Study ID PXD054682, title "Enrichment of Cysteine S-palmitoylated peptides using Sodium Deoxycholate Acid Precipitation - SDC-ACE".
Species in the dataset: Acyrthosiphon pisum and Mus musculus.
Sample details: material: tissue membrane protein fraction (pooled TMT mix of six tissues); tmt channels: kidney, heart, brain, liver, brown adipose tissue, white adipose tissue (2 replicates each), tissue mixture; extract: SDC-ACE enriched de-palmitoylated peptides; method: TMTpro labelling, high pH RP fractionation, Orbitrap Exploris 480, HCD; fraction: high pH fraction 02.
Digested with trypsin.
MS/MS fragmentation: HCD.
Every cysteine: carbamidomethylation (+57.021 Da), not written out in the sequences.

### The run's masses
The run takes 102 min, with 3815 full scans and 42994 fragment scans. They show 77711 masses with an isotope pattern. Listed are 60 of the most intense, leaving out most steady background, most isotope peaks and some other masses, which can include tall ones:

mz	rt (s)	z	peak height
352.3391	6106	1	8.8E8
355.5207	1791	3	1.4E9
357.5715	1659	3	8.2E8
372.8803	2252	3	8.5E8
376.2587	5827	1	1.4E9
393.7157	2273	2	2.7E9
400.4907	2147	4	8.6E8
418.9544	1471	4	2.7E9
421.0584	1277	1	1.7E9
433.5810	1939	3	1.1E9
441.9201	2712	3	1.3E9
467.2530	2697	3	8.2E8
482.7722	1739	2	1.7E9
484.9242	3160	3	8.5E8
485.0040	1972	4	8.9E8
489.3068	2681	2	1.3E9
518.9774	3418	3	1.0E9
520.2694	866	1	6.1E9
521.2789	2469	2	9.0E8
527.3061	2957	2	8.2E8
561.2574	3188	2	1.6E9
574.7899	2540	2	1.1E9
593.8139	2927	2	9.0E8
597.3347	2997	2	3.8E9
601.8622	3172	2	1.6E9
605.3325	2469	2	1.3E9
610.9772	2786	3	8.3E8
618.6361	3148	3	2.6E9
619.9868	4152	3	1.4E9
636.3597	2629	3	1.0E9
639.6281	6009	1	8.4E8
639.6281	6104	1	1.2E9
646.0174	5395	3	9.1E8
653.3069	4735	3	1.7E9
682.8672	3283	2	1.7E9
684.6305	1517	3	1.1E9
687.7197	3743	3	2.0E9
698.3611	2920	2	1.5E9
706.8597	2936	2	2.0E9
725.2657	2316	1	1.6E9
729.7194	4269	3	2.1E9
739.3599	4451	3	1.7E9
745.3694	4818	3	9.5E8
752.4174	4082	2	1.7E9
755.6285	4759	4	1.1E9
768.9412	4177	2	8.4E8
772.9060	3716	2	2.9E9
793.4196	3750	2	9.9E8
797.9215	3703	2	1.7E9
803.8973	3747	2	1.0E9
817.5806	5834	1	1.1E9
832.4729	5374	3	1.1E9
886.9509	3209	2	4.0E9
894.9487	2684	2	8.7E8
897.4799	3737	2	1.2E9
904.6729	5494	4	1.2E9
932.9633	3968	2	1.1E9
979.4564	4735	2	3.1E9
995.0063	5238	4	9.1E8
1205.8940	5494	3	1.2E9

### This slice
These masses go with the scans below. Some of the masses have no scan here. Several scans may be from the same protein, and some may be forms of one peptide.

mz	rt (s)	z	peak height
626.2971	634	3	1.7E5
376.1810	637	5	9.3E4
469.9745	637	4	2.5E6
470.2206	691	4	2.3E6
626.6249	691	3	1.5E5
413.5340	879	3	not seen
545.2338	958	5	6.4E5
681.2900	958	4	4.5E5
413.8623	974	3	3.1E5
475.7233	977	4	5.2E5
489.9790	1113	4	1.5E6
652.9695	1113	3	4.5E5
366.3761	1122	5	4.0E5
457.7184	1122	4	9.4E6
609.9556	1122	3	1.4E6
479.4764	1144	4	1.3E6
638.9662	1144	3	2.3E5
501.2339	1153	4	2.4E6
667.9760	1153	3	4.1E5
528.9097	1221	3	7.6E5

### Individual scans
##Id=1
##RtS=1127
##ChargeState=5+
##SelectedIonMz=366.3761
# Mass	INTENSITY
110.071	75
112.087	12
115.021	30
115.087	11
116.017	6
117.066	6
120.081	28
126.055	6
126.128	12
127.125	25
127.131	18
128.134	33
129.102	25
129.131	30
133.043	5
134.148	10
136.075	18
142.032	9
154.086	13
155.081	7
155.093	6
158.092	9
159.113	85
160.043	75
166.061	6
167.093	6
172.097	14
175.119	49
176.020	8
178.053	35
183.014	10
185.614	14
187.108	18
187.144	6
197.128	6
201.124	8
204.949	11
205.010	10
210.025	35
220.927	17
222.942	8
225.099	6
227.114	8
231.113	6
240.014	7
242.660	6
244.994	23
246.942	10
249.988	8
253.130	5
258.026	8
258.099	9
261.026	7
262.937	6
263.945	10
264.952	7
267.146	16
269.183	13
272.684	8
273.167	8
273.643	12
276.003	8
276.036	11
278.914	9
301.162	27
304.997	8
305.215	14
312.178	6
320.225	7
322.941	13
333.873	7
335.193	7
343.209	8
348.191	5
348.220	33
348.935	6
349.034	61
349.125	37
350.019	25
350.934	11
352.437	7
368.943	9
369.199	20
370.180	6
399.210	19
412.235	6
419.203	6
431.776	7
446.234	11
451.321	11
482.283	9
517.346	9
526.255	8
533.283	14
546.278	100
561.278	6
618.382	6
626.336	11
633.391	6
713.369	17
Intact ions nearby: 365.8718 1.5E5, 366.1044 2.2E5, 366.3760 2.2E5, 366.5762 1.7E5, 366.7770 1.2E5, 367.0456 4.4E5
What it could be:
* SRGPYESGSGHSSGLGHR	95%
Fragment ions:
imm H 110.07
imm R-17 112.09
imm Y 136.08
y1-17 158.09
y1 175.12
b2-17 227.11
a3 273.17
b3 301.16
y2 312.18
y3 369.20
y4 482.28
y11(2+) 526.26
a5 533.28
b5 561.28
y6 626.34
y7 713.37

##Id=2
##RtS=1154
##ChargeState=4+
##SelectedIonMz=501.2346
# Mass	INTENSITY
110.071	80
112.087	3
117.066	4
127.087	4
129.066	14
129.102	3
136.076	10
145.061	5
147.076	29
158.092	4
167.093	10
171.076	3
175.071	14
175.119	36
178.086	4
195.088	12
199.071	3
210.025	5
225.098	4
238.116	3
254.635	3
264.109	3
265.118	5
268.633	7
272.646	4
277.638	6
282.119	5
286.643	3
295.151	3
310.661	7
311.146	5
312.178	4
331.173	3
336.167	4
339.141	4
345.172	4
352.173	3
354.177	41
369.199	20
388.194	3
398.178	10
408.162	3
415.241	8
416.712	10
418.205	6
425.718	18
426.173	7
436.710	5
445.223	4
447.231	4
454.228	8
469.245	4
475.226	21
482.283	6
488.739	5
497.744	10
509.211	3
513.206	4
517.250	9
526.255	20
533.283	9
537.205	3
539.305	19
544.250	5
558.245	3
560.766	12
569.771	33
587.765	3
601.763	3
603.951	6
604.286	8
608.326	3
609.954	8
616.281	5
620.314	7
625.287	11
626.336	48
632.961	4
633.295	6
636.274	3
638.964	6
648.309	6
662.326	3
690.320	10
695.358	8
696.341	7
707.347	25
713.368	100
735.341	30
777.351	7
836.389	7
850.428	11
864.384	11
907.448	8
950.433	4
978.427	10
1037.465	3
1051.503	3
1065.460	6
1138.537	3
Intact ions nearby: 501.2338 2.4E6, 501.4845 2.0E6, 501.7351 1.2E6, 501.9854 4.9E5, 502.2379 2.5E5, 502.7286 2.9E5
Relative to scan 1, this peptide measures about 174.07 Da heavier. The peaks in common include scan 1's y1, y2, y3, y4, y6, y7 and y11(2+). Moved by the same mass: that scan's b3 to 475.23 (b5 here), b5 to 735.34 (b7 here).
What it could be:
* SSSRGPYESGSGHSSGLGHR	99%
Fragment ions:
imm H 110.07
imm R-17 112.09
SG-28 internal 117.07
imm Y 136.08
SG internal 145.06
a2 147.08
y1-17 158.09
GH-28 internal 167.09
b2 175.07
y1 175.12
GH internal 195.09
HS internal 225.10
b5(2+) 238.12
SGH-18 internal 264.11
b6-18(2+) 277.64
SGH internal 282.12
b6(2+) 286.64
y2-17 295.15
y2 312.18
SSR internal 331.17
GSGH internal 339.14
y3-17 352.17
y3 369.20
SSRG internal 388.19
y8-18(2+) 416.71
b4 418.21
y8(2+) 425.72
y9-18(2+) 445.22
a5 447.23
y9(2+) 454.23
b5 475.23
y4 482.28
y10-18(2+) 488.74
y10(2+) 497.74
y11-18(2+) 517.25
y11(2+) 526.26
y5 539.31
y12-18(2+) 560.77
y12(2+) 569.77
y6-18 608.33
y18(3+) 609.95
y13-18(2+) 625.29
y6 626.34
b13-18(2+) 636.27
y19(3+) 638.96
y7-18 695.36
y7-17 696.34
a7 707.35
y7 713.37
b7 735.34
a8 836.39
y8 850.43
b8 864.38
y9 907.45
y11 1051.50
y12 1138.54

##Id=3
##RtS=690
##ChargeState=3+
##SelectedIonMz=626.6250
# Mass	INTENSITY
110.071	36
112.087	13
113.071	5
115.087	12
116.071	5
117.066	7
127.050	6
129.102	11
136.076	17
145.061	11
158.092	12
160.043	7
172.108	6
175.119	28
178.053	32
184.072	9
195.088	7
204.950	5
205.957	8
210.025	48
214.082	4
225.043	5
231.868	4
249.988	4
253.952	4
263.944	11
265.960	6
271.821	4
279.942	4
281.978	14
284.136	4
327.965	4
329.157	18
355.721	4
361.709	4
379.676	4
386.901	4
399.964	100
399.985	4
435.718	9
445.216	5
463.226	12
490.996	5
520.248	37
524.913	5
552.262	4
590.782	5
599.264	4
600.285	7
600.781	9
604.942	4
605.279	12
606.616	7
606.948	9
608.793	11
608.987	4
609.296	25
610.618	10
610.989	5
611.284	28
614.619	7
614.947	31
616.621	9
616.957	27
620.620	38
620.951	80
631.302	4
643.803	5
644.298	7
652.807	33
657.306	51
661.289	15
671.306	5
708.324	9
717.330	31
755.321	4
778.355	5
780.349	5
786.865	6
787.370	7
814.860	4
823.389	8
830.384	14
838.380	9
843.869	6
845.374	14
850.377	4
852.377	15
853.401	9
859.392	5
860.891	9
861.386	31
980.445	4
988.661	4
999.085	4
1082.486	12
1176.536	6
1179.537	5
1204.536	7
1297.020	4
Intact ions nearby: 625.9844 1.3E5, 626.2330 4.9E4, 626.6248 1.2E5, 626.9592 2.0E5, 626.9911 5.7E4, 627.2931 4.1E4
What it could be:
* GSGSRQ[+0.9840]SPSYGRHGSGSGR	99%
Fragment ions:
imm H 110.07
imm R-17 112.09
a2 117.07
b2-18 127.05
imm Y 136.08
b2 145.06
y1-17 158.09
y1 175.12
b3-18 184.07
HG internal 195.09
y7(2+) 329.16
b8(2+) 379.68
y9(2+) 435.72
b5 445.22
y5 463.23
y6 520.25
y12-18(2+) 600.29
y12-17(2+) 600.78
y12(2+) 609.30
b12(2+) 611.28
prec-18(3+) 620.62
prec-17(3+) 620.95
y13-18(2+) 643.80
y13-17(2+) 644.30
y13(2+) 652.81
y7 657.31
b7 661.29
b13-17(2+) 671.31
b14(2+) 708.32
y14(2+) 717.33
b16(2+) 780.35
y15-17(2+) 786.87
y15-17(2+) M+1 787.37
b17-18(2+) 814.86
y16-17(2+) 830.38
b18-17(2+) 843.87
b9 845.37
b18(2+) 852.38
y9-17 853.40
b12-17 1204.54

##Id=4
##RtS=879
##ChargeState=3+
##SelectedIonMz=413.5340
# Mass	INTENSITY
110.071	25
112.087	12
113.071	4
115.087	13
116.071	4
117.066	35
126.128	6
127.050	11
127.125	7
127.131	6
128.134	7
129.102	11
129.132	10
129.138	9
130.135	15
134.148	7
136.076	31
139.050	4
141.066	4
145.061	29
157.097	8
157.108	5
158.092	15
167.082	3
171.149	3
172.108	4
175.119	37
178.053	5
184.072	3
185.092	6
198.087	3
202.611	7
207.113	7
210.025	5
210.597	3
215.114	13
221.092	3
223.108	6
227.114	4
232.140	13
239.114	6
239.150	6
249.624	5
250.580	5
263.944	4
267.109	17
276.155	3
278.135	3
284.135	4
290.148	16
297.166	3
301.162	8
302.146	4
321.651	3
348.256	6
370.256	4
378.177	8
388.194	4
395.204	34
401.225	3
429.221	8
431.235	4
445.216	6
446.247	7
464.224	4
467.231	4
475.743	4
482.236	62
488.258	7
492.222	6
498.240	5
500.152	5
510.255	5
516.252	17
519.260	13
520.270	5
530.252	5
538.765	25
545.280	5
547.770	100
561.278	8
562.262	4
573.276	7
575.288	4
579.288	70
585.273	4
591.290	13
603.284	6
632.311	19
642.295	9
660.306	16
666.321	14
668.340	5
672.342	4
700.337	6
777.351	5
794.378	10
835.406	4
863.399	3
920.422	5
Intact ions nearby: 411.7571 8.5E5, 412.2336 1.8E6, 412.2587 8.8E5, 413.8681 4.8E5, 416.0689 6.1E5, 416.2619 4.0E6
Relative to scan 3, this peptide measures about 639.27 Da lighter. Recurring here: scan 3's b2, b5 and y1.
What it could be:
* GSGSRQSPSYGR	99%
Fragment ions:
imm R-17 112.09
a2 117.07
b2-18 127.05
imm Y 136.08
b2 145.06
SP-28 internal 157.10
y1-18 157.11
y1-17 158.09
SP-18 internal 167.08
y1 175.12
b3-18 184.07
SP internal 185.09
y2-17 215.11
YG internal 221.09
y2 232.14
b6-18(2+) 278.14
y5(2+) 290.15
GSR internal 301.16
b7-18(2+) 321.65
y3-17 378.18
SGSR internal 388.19
y3 395.20
GSRQ internal 429.22
b5 445.22
y4-18 464.22
y8-17(2+) 467.23
y8(2+) 475.74
y4 482.24
y9-18(2+) 510.26
y9(2+) 519.26
y10-18(2+) 538.77
a6 545.28
y10(2+) 547.77
y5-18 561.28
y5-17 562.26
b6 573.28
y5 579.29
y11(2+) 591.29
a7 632.31
b7-18 642.30
b7 660.31
y6 666.32
y7-17 777.35
y7 794.38

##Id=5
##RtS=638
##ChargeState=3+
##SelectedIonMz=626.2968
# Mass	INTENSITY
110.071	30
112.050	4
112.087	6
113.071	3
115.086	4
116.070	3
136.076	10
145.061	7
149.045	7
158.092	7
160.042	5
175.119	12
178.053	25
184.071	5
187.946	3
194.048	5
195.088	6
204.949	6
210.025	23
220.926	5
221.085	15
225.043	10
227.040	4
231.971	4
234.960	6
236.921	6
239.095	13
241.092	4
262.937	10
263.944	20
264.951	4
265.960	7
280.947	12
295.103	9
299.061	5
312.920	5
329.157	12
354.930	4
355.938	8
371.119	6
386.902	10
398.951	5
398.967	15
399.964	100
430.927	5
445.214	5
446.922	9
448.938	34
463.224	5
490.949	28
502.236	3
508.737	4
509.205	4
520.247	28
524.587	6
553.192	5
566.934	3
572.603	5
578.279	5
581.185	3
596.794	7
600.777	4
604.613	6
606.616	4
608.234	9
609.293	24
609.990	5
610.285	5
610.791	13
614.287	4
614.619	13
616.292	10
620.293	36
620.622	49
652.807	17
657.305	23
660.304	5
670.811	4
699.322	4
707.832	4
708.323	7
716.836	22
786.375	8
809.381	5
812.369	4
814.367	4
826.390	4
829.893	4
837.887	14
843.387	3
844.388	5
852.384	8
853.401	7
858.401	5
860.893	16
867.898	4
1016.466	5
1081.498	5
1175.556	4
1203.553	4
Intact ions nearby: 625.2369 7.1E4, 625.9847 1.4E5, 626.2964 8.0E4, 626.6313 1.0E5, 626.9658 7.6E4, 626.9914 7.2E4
Compared with scan 3, this peptide measures about 0.98 Da lighter. Recurring here: scan 3's b5, y1, y5, y6, y7, y7(2+), y12(2+) and y13(2+). Moved by the same mass, divided by the ion's charge: that scan's b7 to 660.30, b9 to 844.39, b12(2+) to 610.79, b14(2+) to 707.83, y14(2+) to 716.84.
What it could be:
* GSGSRQSPSYGRHGSGSGR	99%
Fragment ions:
imm H 110.07
imm R-17 112.09
imm Y 136.08
b2 145.06
y1-17 158.09
y1 175.12
b3-18 184.07
y7(2+) 329.16
b5 445.21
y5 463.22
y6-18 502.24
y10-17(2+) 508.74
y6 520.25
y17(3+) 578.28
y12-17(2+) 600.78
y12(2+) 609.29
b12(2+) 610.79
prec-18(3+) 620.29
prec-17(3+) 620.62
y13(2+) 652.81
y7 657.31
b7 660.30
b13-17(2+) 670.81
b14-17(2+) 699.32
b14(2+) 707.83
y14-17(2+) 708.32
y14(2+) 716.84
y15-17(2+) 786.38
b17-18(2+) 814.37
y16-17(2+) 829.89
b9 844.39
y9-17 853.40
y17-17(2+) 858.40
y10-17 1016.47
b12-17 1203.55

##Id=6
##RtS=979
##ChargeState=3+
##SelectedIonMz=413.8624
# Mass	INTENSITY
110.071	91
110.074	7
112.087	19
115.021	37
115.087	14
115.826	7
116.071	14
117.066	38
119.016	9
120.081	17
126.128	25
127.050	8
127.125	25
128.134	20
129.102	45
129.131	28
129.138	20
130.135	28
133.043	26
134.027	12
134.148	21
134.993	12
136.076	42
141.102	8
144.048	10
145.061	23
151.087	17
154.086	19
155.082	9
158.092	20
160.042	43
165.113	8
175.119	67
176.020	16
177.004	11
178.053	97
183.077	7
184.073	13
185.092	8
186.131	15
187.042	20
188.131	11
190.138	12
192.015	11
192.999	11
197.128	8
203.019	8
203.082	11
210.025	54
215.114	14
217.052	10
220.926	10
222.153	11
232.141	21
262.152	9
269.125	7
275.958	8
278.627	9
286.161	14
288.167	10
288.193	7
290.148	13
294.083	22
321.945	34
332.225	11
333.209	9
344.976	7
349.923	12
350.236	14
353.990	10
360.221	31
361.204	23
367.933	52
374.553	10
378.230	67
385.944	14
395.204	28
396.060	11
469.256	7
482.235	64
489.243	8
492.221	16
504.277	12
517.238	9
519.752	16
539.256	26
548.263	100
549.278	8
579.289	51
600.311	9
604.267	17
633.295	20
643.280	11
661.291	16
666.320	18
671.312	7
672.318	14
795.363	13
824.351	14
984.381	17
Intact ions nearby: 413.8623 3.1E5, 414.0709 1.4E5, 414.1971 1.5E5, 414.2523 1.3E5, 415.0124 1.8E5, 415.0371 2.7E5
Compared with scan 4, this peptide measures about 0.99 Da heavier. Recurring here: scan 4's b2, y1, y2, y3, y4, y5, y5(2+) and y6. Moved by the same mass, divided by the ion's charge: that scan's b7 to 661.29, y7 to 795.36, y9(2+) to 519.75, y10(2+) to 548.26.
What it could be:
* GSGSRQ[+0.9840]SPSYGR	98%
Fragment ions:
imm R-17 112.09
a2 117.07
b2-18 127.05
imm Y 136.08
b2 145.06
y1-17 158.09
y1 175.12
b3-18 184.07
y2-17 215.11
y2 232.14
b6-18(2+) 278.63
y5(2+) 290.15
y3 395.20
y4 482.24
y9(2+) 519.75
y10-18(2+) 539.26
y10(2+) 548.26
y5 579.29
a7 633.30
b7-18 643.28
b7 661.29
y6 666.32
y7 795.36

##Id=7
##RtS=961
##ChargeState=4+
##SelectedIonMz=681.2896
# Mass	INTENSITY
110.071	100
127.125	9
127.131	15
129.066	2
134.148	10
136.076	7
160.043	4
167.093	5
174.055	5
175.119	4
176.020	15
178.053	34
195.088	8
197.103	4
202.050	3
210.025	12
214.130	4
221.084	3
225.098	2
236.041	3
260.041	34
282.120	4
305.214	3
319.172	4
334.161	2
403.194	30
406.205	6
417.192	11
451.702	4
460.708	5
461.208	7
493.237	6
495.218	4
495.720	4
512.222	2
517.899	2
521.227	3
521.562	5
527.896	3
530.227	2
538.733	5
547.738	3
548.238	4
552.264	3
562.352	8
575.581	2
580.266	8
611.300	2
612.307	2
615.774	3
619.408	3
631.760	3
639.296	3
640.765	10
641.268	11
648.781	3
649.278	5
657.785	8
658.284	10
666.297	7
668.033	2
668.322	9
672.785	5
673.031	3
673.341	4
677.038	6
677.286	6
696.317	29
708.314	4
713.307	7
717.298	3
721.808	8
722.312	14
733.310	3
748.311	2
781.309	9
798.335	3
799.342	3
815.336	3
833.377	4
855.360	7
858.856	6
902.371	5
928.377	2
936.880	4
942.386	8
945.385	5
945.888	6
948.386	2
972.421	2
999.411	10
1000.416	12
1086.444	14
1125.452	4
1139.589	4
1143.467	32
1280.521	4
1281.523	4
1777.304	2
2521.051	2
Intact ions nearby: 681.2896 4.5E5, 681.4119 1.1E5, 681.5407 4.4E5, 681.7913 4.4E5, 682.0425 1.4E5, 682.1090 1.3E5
What it could be:
* GRHGSGSGHSSSYGQHGSGSGW[+31.9898]SSSSGR	90%
Fragment ions:
imm H 110.07
imm Y 136.08
b3-18(2+) 167.09
y1 175.12
HG internal 195.09
b2-17 197.10
b2 214.13
HS internal 225.10
HGS internal 282.12
y3 319.17
b3-17 334.16
y4 406.21
b9(2+) 417.19
b10-18(2+) 451.70
b10(2+) 460.71
y5 493.24
b11-18(2+) 495.22
b11-18(2+) M+1 495.72
b12-18(2+) 538.73
b12(2+) 547.74
b12(2+) M+1 548.24
b6 552.26
y6 580.27
a7 611.30
y13-18(2+) 631.76
b7 639.30
y13(2+) 640.77
y13(2+) M+1 641.27
b14-18(2+) 648.78
b14-18(2+) M+1 649.28
b14(2+) 657.79
b14(2+) M+1 658.28
a8 668.32
prec-17(4+) 677.04
prec-17(4+) M+1 677.29
b8 696.32
b15(2+) 721.81
b15(2+) M+1 722.31
y15(2+) 733.31
y7-17 781.31
y7 798.34
y7 M+1 799.34
b9 833.38
y8 855.36
y19-17(2+) 936.88
y9 942.39
y19(2+) 945.39
y19(2+) M+1 945.89
y10 999.41
y10 M+1 1000.42
y11 1086.44
y12-18 1125.45
y12 1143.47
y13 1280.52
y13 M+1 1281.52

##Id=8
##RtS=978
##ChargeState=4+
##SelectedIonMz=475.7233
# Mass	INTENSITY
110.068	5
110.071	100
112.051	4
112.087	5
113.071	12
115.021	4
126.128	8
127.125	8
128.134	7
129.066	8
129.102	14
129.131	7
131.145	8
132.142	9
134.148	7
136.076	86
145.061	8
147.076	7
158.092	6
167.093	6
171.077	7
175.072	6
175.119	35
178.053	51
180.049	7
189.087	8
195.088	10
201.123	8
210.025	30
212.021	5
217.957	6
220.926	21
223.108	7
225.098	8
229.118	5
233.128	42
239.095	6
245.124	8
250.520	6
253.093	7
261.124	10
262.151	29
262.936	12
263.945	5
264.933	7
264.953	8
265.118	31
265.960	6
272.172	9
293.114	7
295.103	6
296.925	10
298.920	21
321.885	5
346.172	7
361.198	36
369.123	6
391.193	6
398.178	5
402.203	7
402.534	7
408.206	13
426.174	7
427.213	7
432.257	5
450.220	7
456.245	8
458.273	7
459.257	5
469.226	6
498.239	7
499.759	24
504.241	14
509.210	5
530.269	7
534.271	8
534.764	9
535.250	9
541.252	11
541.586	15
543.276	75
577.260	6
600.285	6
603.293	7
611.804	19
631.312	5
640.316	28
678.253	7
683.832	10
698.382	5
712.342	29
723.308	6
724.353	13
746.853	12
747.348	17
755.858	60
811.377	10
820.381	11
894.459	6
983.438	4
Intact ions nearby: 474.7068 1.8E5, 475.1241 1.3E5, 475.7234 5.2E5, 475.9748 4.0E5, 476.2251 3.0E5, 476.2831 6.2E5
What it could be:
* PYESGSGHSSGLGHRESR	99%
Fragment ions:
imm H 110.07
imm R-17 112.09
imm Y 136.08
SG internal 145.06
SS-28 internal 147.08
y1-17 158.09
GH-28 internal 167.09
SS internal 175.07
y1 175.12
GH internal 195.09
HS internal 225.10
a2 233.13
y2-17 245.12
b2 261.12
y2 262.15
YE-28 internal 265.12
YE internal 293.11
y3 391.19
y11(3+) 408.21
y12(3+) 427.21
y8(2+) 456.25
y9(2+) 499.76
y15(3+) 504.24
y4-17 530.27
y10-18(2+) 534.27
y10-17(2+) 534.76
y10(2+) 543.28
y11-17(2+) 603.29
y11(2+) 611.80
y12-18(2+) 631.31
y12(2+) 640.32
y13(2+) 683.83
y14(2+) 712.34
y6-17 724.35
y15-18(2+) 746.85
y15-17(2+) 747.35
y15(2+) 755.86
y16-18(2+) 811.38
y16(2+) 820.38
y8-17 894.46

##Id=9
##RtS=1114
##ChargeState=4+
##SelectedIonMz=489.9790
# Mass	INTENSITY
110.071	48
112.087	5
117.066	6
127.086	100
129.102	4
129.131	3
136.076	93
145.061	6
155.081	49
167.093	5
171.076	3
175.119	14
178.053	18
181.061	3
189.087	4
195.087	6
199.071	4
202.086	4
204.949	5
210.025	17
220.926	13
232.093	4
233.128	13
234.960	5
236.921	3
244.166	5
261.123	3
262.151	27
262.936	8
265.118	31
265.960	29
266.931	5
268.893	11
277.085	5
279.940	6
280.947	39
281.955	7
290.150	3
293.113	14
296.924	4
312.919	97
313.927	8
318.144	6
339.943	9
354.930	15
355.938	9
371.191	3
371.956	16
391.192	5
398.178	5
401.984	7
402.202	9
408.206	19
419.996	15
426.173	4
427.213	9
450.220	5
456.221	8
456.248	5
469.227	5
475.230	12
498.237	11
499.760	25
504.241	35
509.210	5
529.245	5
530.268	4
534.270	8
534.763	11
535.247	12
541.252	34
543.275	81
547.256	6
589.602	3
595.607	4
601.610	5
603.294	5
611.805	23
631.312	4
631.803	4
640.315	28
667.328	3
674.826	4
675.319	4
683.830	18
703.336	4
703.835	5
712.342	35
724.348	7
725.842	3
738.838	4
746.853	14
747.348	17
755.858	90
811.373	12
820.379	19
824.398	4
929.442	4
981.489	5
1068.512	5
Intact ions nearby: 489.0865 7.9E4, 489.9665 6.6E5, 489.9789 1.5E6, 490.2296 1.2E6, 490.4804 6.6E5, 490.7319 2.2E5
Against scan 8, the neutral mass is about 57.02 Da heavier. Recurring here: scan 8's y11(3+), y12(2+), y12(3+), y13(2+), y14(2+), y15(2+), y15(3+) and y16(2+). Moved by the same mass: scan 8's b2 to 318.14 (b3 here).
What it could be:
* GPYESGSGHSSGLGHRESR	99%
Fragment ions:
imm H 110.07
imm R-17 112.09
SG-28 internal 117.07
a2 127.09
imm Y 136.08
SG internal 145.06
b2 155.08
GH-28 internal 167.09
y1 175.12
GH internal 195.09
SGS internal 232.09
PY-28 internal 233.13
PY internal 261.12
y2 262.15
YE-28 internal 265.12
a3 290.15
YE internal 293.11
b3 318.14
y6(2+) 371.19
y3 391.19
y11(3+) 408.21
y12(3+) 427.21
y13(3+) 456.22
y8(2+) 456.25
y14(3+) 475.23
y9(2+) 499.76
y15(3+) 504.24
y4-17 530.27
y10-18(2+) 534.27
y10-17(2+) 534.76
y10(2+) 543.28
y16(3+) 547.26
y17(3+) 601.61
y11-17(2+) 603.29
y11(2+) 611.81
y12-18(2+) 631.31
y12-17(2+) 631.80
y12(2+) 640.32
y5-17 667.33
y13-18(2+) 674.83
y13-17(2+) 675.32
y13(2+) 683.83
y14-18(2+) 703.34
y14-17(2+) 703.84
y14(2+) 712.34
y6-17 724.35
y15-18(2+) 746.85
y15-17(2+) 747.35
y15(2+) 755.86
y16-18(2+) 811.37
y16(2+) 820.38
y9-17 981.49
y10-17 1068.51

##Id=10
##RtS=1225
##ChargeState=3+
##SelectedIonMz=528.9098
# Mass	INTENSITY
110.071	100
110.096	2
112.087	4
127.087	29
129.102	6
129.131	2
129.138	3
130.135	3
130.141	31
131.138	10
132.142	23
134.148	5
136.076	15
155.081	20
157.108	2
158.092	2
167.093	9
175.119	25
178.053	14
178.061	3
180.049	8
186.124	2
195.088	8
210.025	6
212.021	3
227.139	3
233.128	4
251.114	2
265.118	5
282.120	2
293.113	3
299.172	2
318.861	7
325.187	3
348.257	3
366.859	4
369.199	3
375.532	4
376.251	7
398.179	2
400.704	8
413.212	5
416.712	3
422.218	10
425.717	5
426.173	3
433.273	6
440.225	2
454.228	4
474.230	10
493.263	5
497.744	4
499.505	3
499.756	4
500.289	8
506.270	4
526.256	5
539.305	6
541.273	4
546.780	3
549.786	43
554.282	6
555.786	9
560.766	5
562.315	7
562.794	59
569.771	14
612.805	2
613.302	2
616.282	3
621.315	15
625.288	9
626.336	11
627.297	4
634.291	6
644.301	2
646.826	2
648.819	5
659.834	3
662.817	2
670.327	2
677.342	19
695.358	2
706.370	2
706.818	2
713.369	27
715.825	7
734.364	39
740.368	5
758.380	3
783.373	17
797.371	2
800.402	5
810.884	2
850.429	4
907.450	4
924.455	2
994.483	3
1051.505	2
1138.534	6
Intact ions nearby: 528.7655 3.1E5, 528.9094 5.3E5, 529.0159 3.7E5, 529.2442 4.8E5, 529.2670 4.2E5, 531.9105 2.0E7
Against scan 1, this peptide measures about 243.14 Da lighter. Shared peaks include scan 1's y1, y3, y6, y7 and y11(2+).
What it could be:
* GPYESGSGHSSGLGHR	99%
Fragment ions:
imm H 110.07
imm R-17 112.09
a2 127.09
imm Y 136.08
b2 155.08
y1-18 157.11
y1-17 158.09
y1 175.12
SGH internal 282.12
y3 369.20
y8-18(2+) 416.71
y8(2+) 425.72
y9(2+) 454.23
y10(2+) 497.74
y11(2+) 526.26
y5 539.31
y12-18(2+) 560.77
y12(2+) 569.77
y13-18(2+) 625.29
y6 626.34
y13(2+) 634.29
y7-18 695.36
y14-18(2+) 706.82
y7 713.37
y14(2+) 715.83
y8 850.43
y9 907.45
y10 994.48
y11 1051.51
y12 1138.53

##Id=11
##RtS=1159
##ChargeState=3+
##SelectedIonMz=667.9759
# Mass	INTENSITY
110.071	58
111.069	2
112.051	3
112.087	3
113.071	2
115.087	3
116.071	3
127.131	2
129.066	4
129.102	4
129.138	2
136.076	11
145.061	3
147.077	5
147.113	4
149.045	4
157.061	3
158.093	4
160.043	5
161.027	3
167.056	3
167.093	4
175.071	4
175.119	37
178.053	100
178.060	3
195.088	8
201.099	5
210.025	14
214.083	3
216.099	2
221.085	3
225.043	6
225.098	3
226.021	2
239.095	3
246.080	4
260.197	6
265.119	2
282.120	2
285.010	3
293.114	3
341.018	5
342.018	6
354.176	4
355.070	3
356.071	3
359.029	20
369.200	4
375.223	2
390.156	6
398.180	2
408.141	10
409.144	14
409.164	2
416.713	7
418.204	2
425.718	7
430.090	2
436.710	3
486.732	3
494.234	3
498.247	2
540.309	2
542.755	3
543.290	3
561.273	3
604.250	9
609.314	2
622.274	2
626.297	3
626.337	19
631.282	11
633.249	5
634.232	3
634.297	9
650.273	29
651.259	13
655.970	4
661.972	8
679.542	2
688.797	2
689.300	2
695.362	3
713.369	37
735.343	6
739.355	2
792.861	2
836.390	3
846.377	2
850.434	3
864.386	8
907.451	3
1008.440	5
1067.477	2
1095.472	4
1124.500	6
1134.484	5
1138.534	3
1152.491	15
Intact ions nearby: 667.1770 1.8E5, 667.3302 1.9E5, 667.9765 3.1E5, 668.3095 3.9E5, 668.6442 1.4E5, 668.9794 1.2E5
Same neutral mass as scan 2, in a different charge state and at about the same time. The peaks in common include scan 2's y1, y3, y6, y7, y8, y8(2+), y9 and y12.
What it could be:
* SSSRGPYESGSGHSSGLGHR	99%
Fragment ions:
imm H 110.07
imm R-17 112.09
imm Y 136.08
a2 147.08
b2-18 157.06
y1-17 158.09
b2 175.07
y1 175.12
SGH internal 282.12
y3 369.20
y8-18(2+) 416.71
b4 418.20
y8(2+) 425.72
y6-17 609.31
y6 626.34
y13(2+) 634.30
prec-18(3+) 661.97
b14(2+) 688.80
b14(2+) M+1 689.30
y7-18 695.36
y7 713.37
b7 735.34
y16(2+) 792.86
a8 836.39
b8-18 846.38
y8 850.43
b8 864.39
y9 907.45
b10 1008.44
a11 1067.48
b11 1095.47
a12 1124.50
b12-18 1134.48
y12 1138.53
b12 1152.49

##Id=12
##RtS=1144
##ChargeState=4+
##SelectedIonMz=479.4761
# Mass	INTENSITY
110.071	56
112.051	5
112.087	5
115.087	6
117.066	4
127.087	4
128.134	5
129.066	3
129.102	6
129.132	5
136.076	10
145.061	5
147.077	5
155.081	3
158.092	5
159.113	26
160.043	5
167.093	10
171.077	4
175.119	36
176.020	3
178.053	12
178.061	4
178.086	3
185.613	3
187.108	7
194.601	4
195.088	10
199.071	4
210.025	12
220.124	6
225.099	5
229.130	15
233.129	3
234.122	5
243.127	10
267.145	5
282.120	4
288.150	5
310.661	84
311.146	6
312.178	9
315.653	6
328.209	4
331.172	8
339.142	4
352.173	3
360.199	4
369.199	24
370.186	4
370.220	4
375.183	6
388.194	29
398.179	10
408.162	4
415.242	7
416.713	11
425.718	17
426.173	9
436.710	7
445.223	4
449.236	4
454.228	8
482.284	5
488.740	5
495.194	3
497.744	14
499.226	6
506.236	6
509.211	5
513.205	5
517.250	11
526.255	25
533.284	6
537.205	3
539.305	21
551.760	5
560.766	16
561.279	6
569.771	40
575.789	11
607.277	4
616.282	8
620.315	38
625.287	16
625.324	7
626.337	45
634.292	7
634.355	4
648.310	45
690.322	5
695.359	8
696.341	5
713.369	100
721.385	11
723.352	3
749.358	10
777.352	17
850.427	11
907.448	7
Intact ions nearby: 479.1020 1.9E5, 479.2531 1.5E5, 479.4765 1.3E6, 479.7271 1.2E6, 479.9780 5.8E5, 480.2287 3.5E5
Against scan 11, the neutral mass is about 87.03 Da lighter. Recurring here: that scan's y1, y3, y6, y7, y8, y8(2+), y9 and y13(2+). Shifted by that mass: scan 11's b4 to 331.17 (b3 here), b7 to 648.31 (b6 here), b8 to 777.35 (b7 here).
What it could be:
* SSRGPYESGSGHSSGLGHR	99%
Fragment ions:
imm H 110.07
imm R-17 112.09
SG-28 internal 117.07
GP-28 internal 127.09
imm Y 136.08
SG internal 145.06
a2 147.08
GP internal 155.08
y1-17 158.09
GH-28 internal 167.09
y1 175.12
b4(2+) 194.60
GH internal 195.09
HS internal 225.10
b5-18(2+) 234.12
b5(2+) 243.13
SGH internal 282.12
y2 312.18
b6-18(2+) 315.65
b3 331.17
GSGH internal 339.14
y3-17 352.17
a4 360.20
y3 369.20
b4-18 370.19
b4 388.19
y8-18(2+) 416.71
y8(2+) 425.72
y9-18(2+) 445.22
y9(2+) 454.23
y4 482.28
y10-18(2+) 488.74
y10(2+) 497.74
y11-18(2+) 517.25
y11(2+) 526.26
y5 539.31
y12-18(2+) 560.77
y12(2+) 569.77
a6 620.32
y13-18(2+) 625.29
y6 626.34
y13(2+) 634.29
b6 648.31
y7-18 695.36
y7-17 696.34
y7 713.37
a7 749.36
b7 777.35
y8 850.43
y9 907.45

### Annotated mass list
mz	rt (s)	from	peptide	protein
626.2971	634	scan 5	GSGSRQSPSYGRHGSGSGR	HRNR of Homo sapiens, a contaminant
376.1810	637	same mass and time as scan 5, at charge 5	GSGSRQSPSYGRHGSGSGR	HRNR of Homo sapiens, a contaminant
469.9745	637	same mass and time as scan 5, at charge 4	GSGSRQSPSYGRHGSGSGR	HRNR of Homo sapiens, a contaminant
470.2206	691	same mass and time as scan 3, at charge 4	GSGSRQ[+0.9840]SPSYGRHGSGSGR	HRNR of Homo sapiens, a contaminant
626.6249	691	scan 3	GSGSRQ[+0.9840]SPSYGRHGSGSGR	HRNR of Homo sapiens, a contaminant
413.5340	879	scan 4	GSGSRQSPSYGR	HRNR of Homo sapiens, a contaminant
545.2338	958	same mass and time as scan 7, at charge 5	GRHGSGSGHSSSYGQHGSGSGW[+31.9898]SSSSGR	HRNR of Homo sapiens, a contaminant
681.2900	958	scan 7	GRHGSGSGHSSSYGQHGSGSGW[+31.9898]SSSSGR	HRNR of Homo sapiens, a contaminant
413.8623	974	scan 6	GSGSRQ[+0.9840]SPSYGR	HRNR of Homo sapiens, a contaminant
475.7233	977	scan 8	PYESGSGHSSGLGHRESR	HRNR of Homo sapiens, a contaminant
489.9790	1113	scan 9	GPYESGSGHSSGLGHRESR	HRNR of Homo sapiens, a contaminant
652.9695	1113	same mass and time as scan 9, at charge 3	GPYESGSGHSSGLGHRESR	HRNR of Homo sapiens, a contaminant
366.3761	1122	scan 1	SRGPYESGSGHSSGLGHR	HRNR of Homo sapiens, a contaminant
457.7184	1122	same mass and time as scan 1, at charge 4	SRGPYESGSGHSSGLGHR	HRNR of Homo sapiens, a contaminant
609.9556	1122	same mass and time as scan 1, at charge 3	SRGPYESGSGHSSGLGHR	HRNR of Homo sapiens, a contaminant
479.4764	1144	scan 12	SSRGPYESGSGHSSGLGHR	HRNR of Homo sapiens, a contaminant
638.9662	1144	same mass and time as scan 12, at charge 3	SSRGPYESGSGHSSGLGHR	HRNR of Homo sapiens, a contaminant
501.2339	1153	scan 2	SSSRGPYESGSGHSSGLGHR	HRNR of Homo sapiens, a contaminant
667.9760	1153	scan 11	SSSRGPYESGSGHSSGLGHR	HRNR of Homo sapiens, a contaminant
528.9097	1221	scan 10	GPYESGSGHSSGLGHR	HRNR of Homo sapiens, a contaminant

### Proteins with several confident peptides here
- Scans 1, 2, 3, 4, 5, 6, 7, 8, 9, 10, 11 and 12: 9 peptides of Hornerin (HRNR, Q86YZ3, Homo sapiens), a common contaminant. These scans cover residues 1034-1056, 1132-1150 and 1363-1390 of its 2850 residues.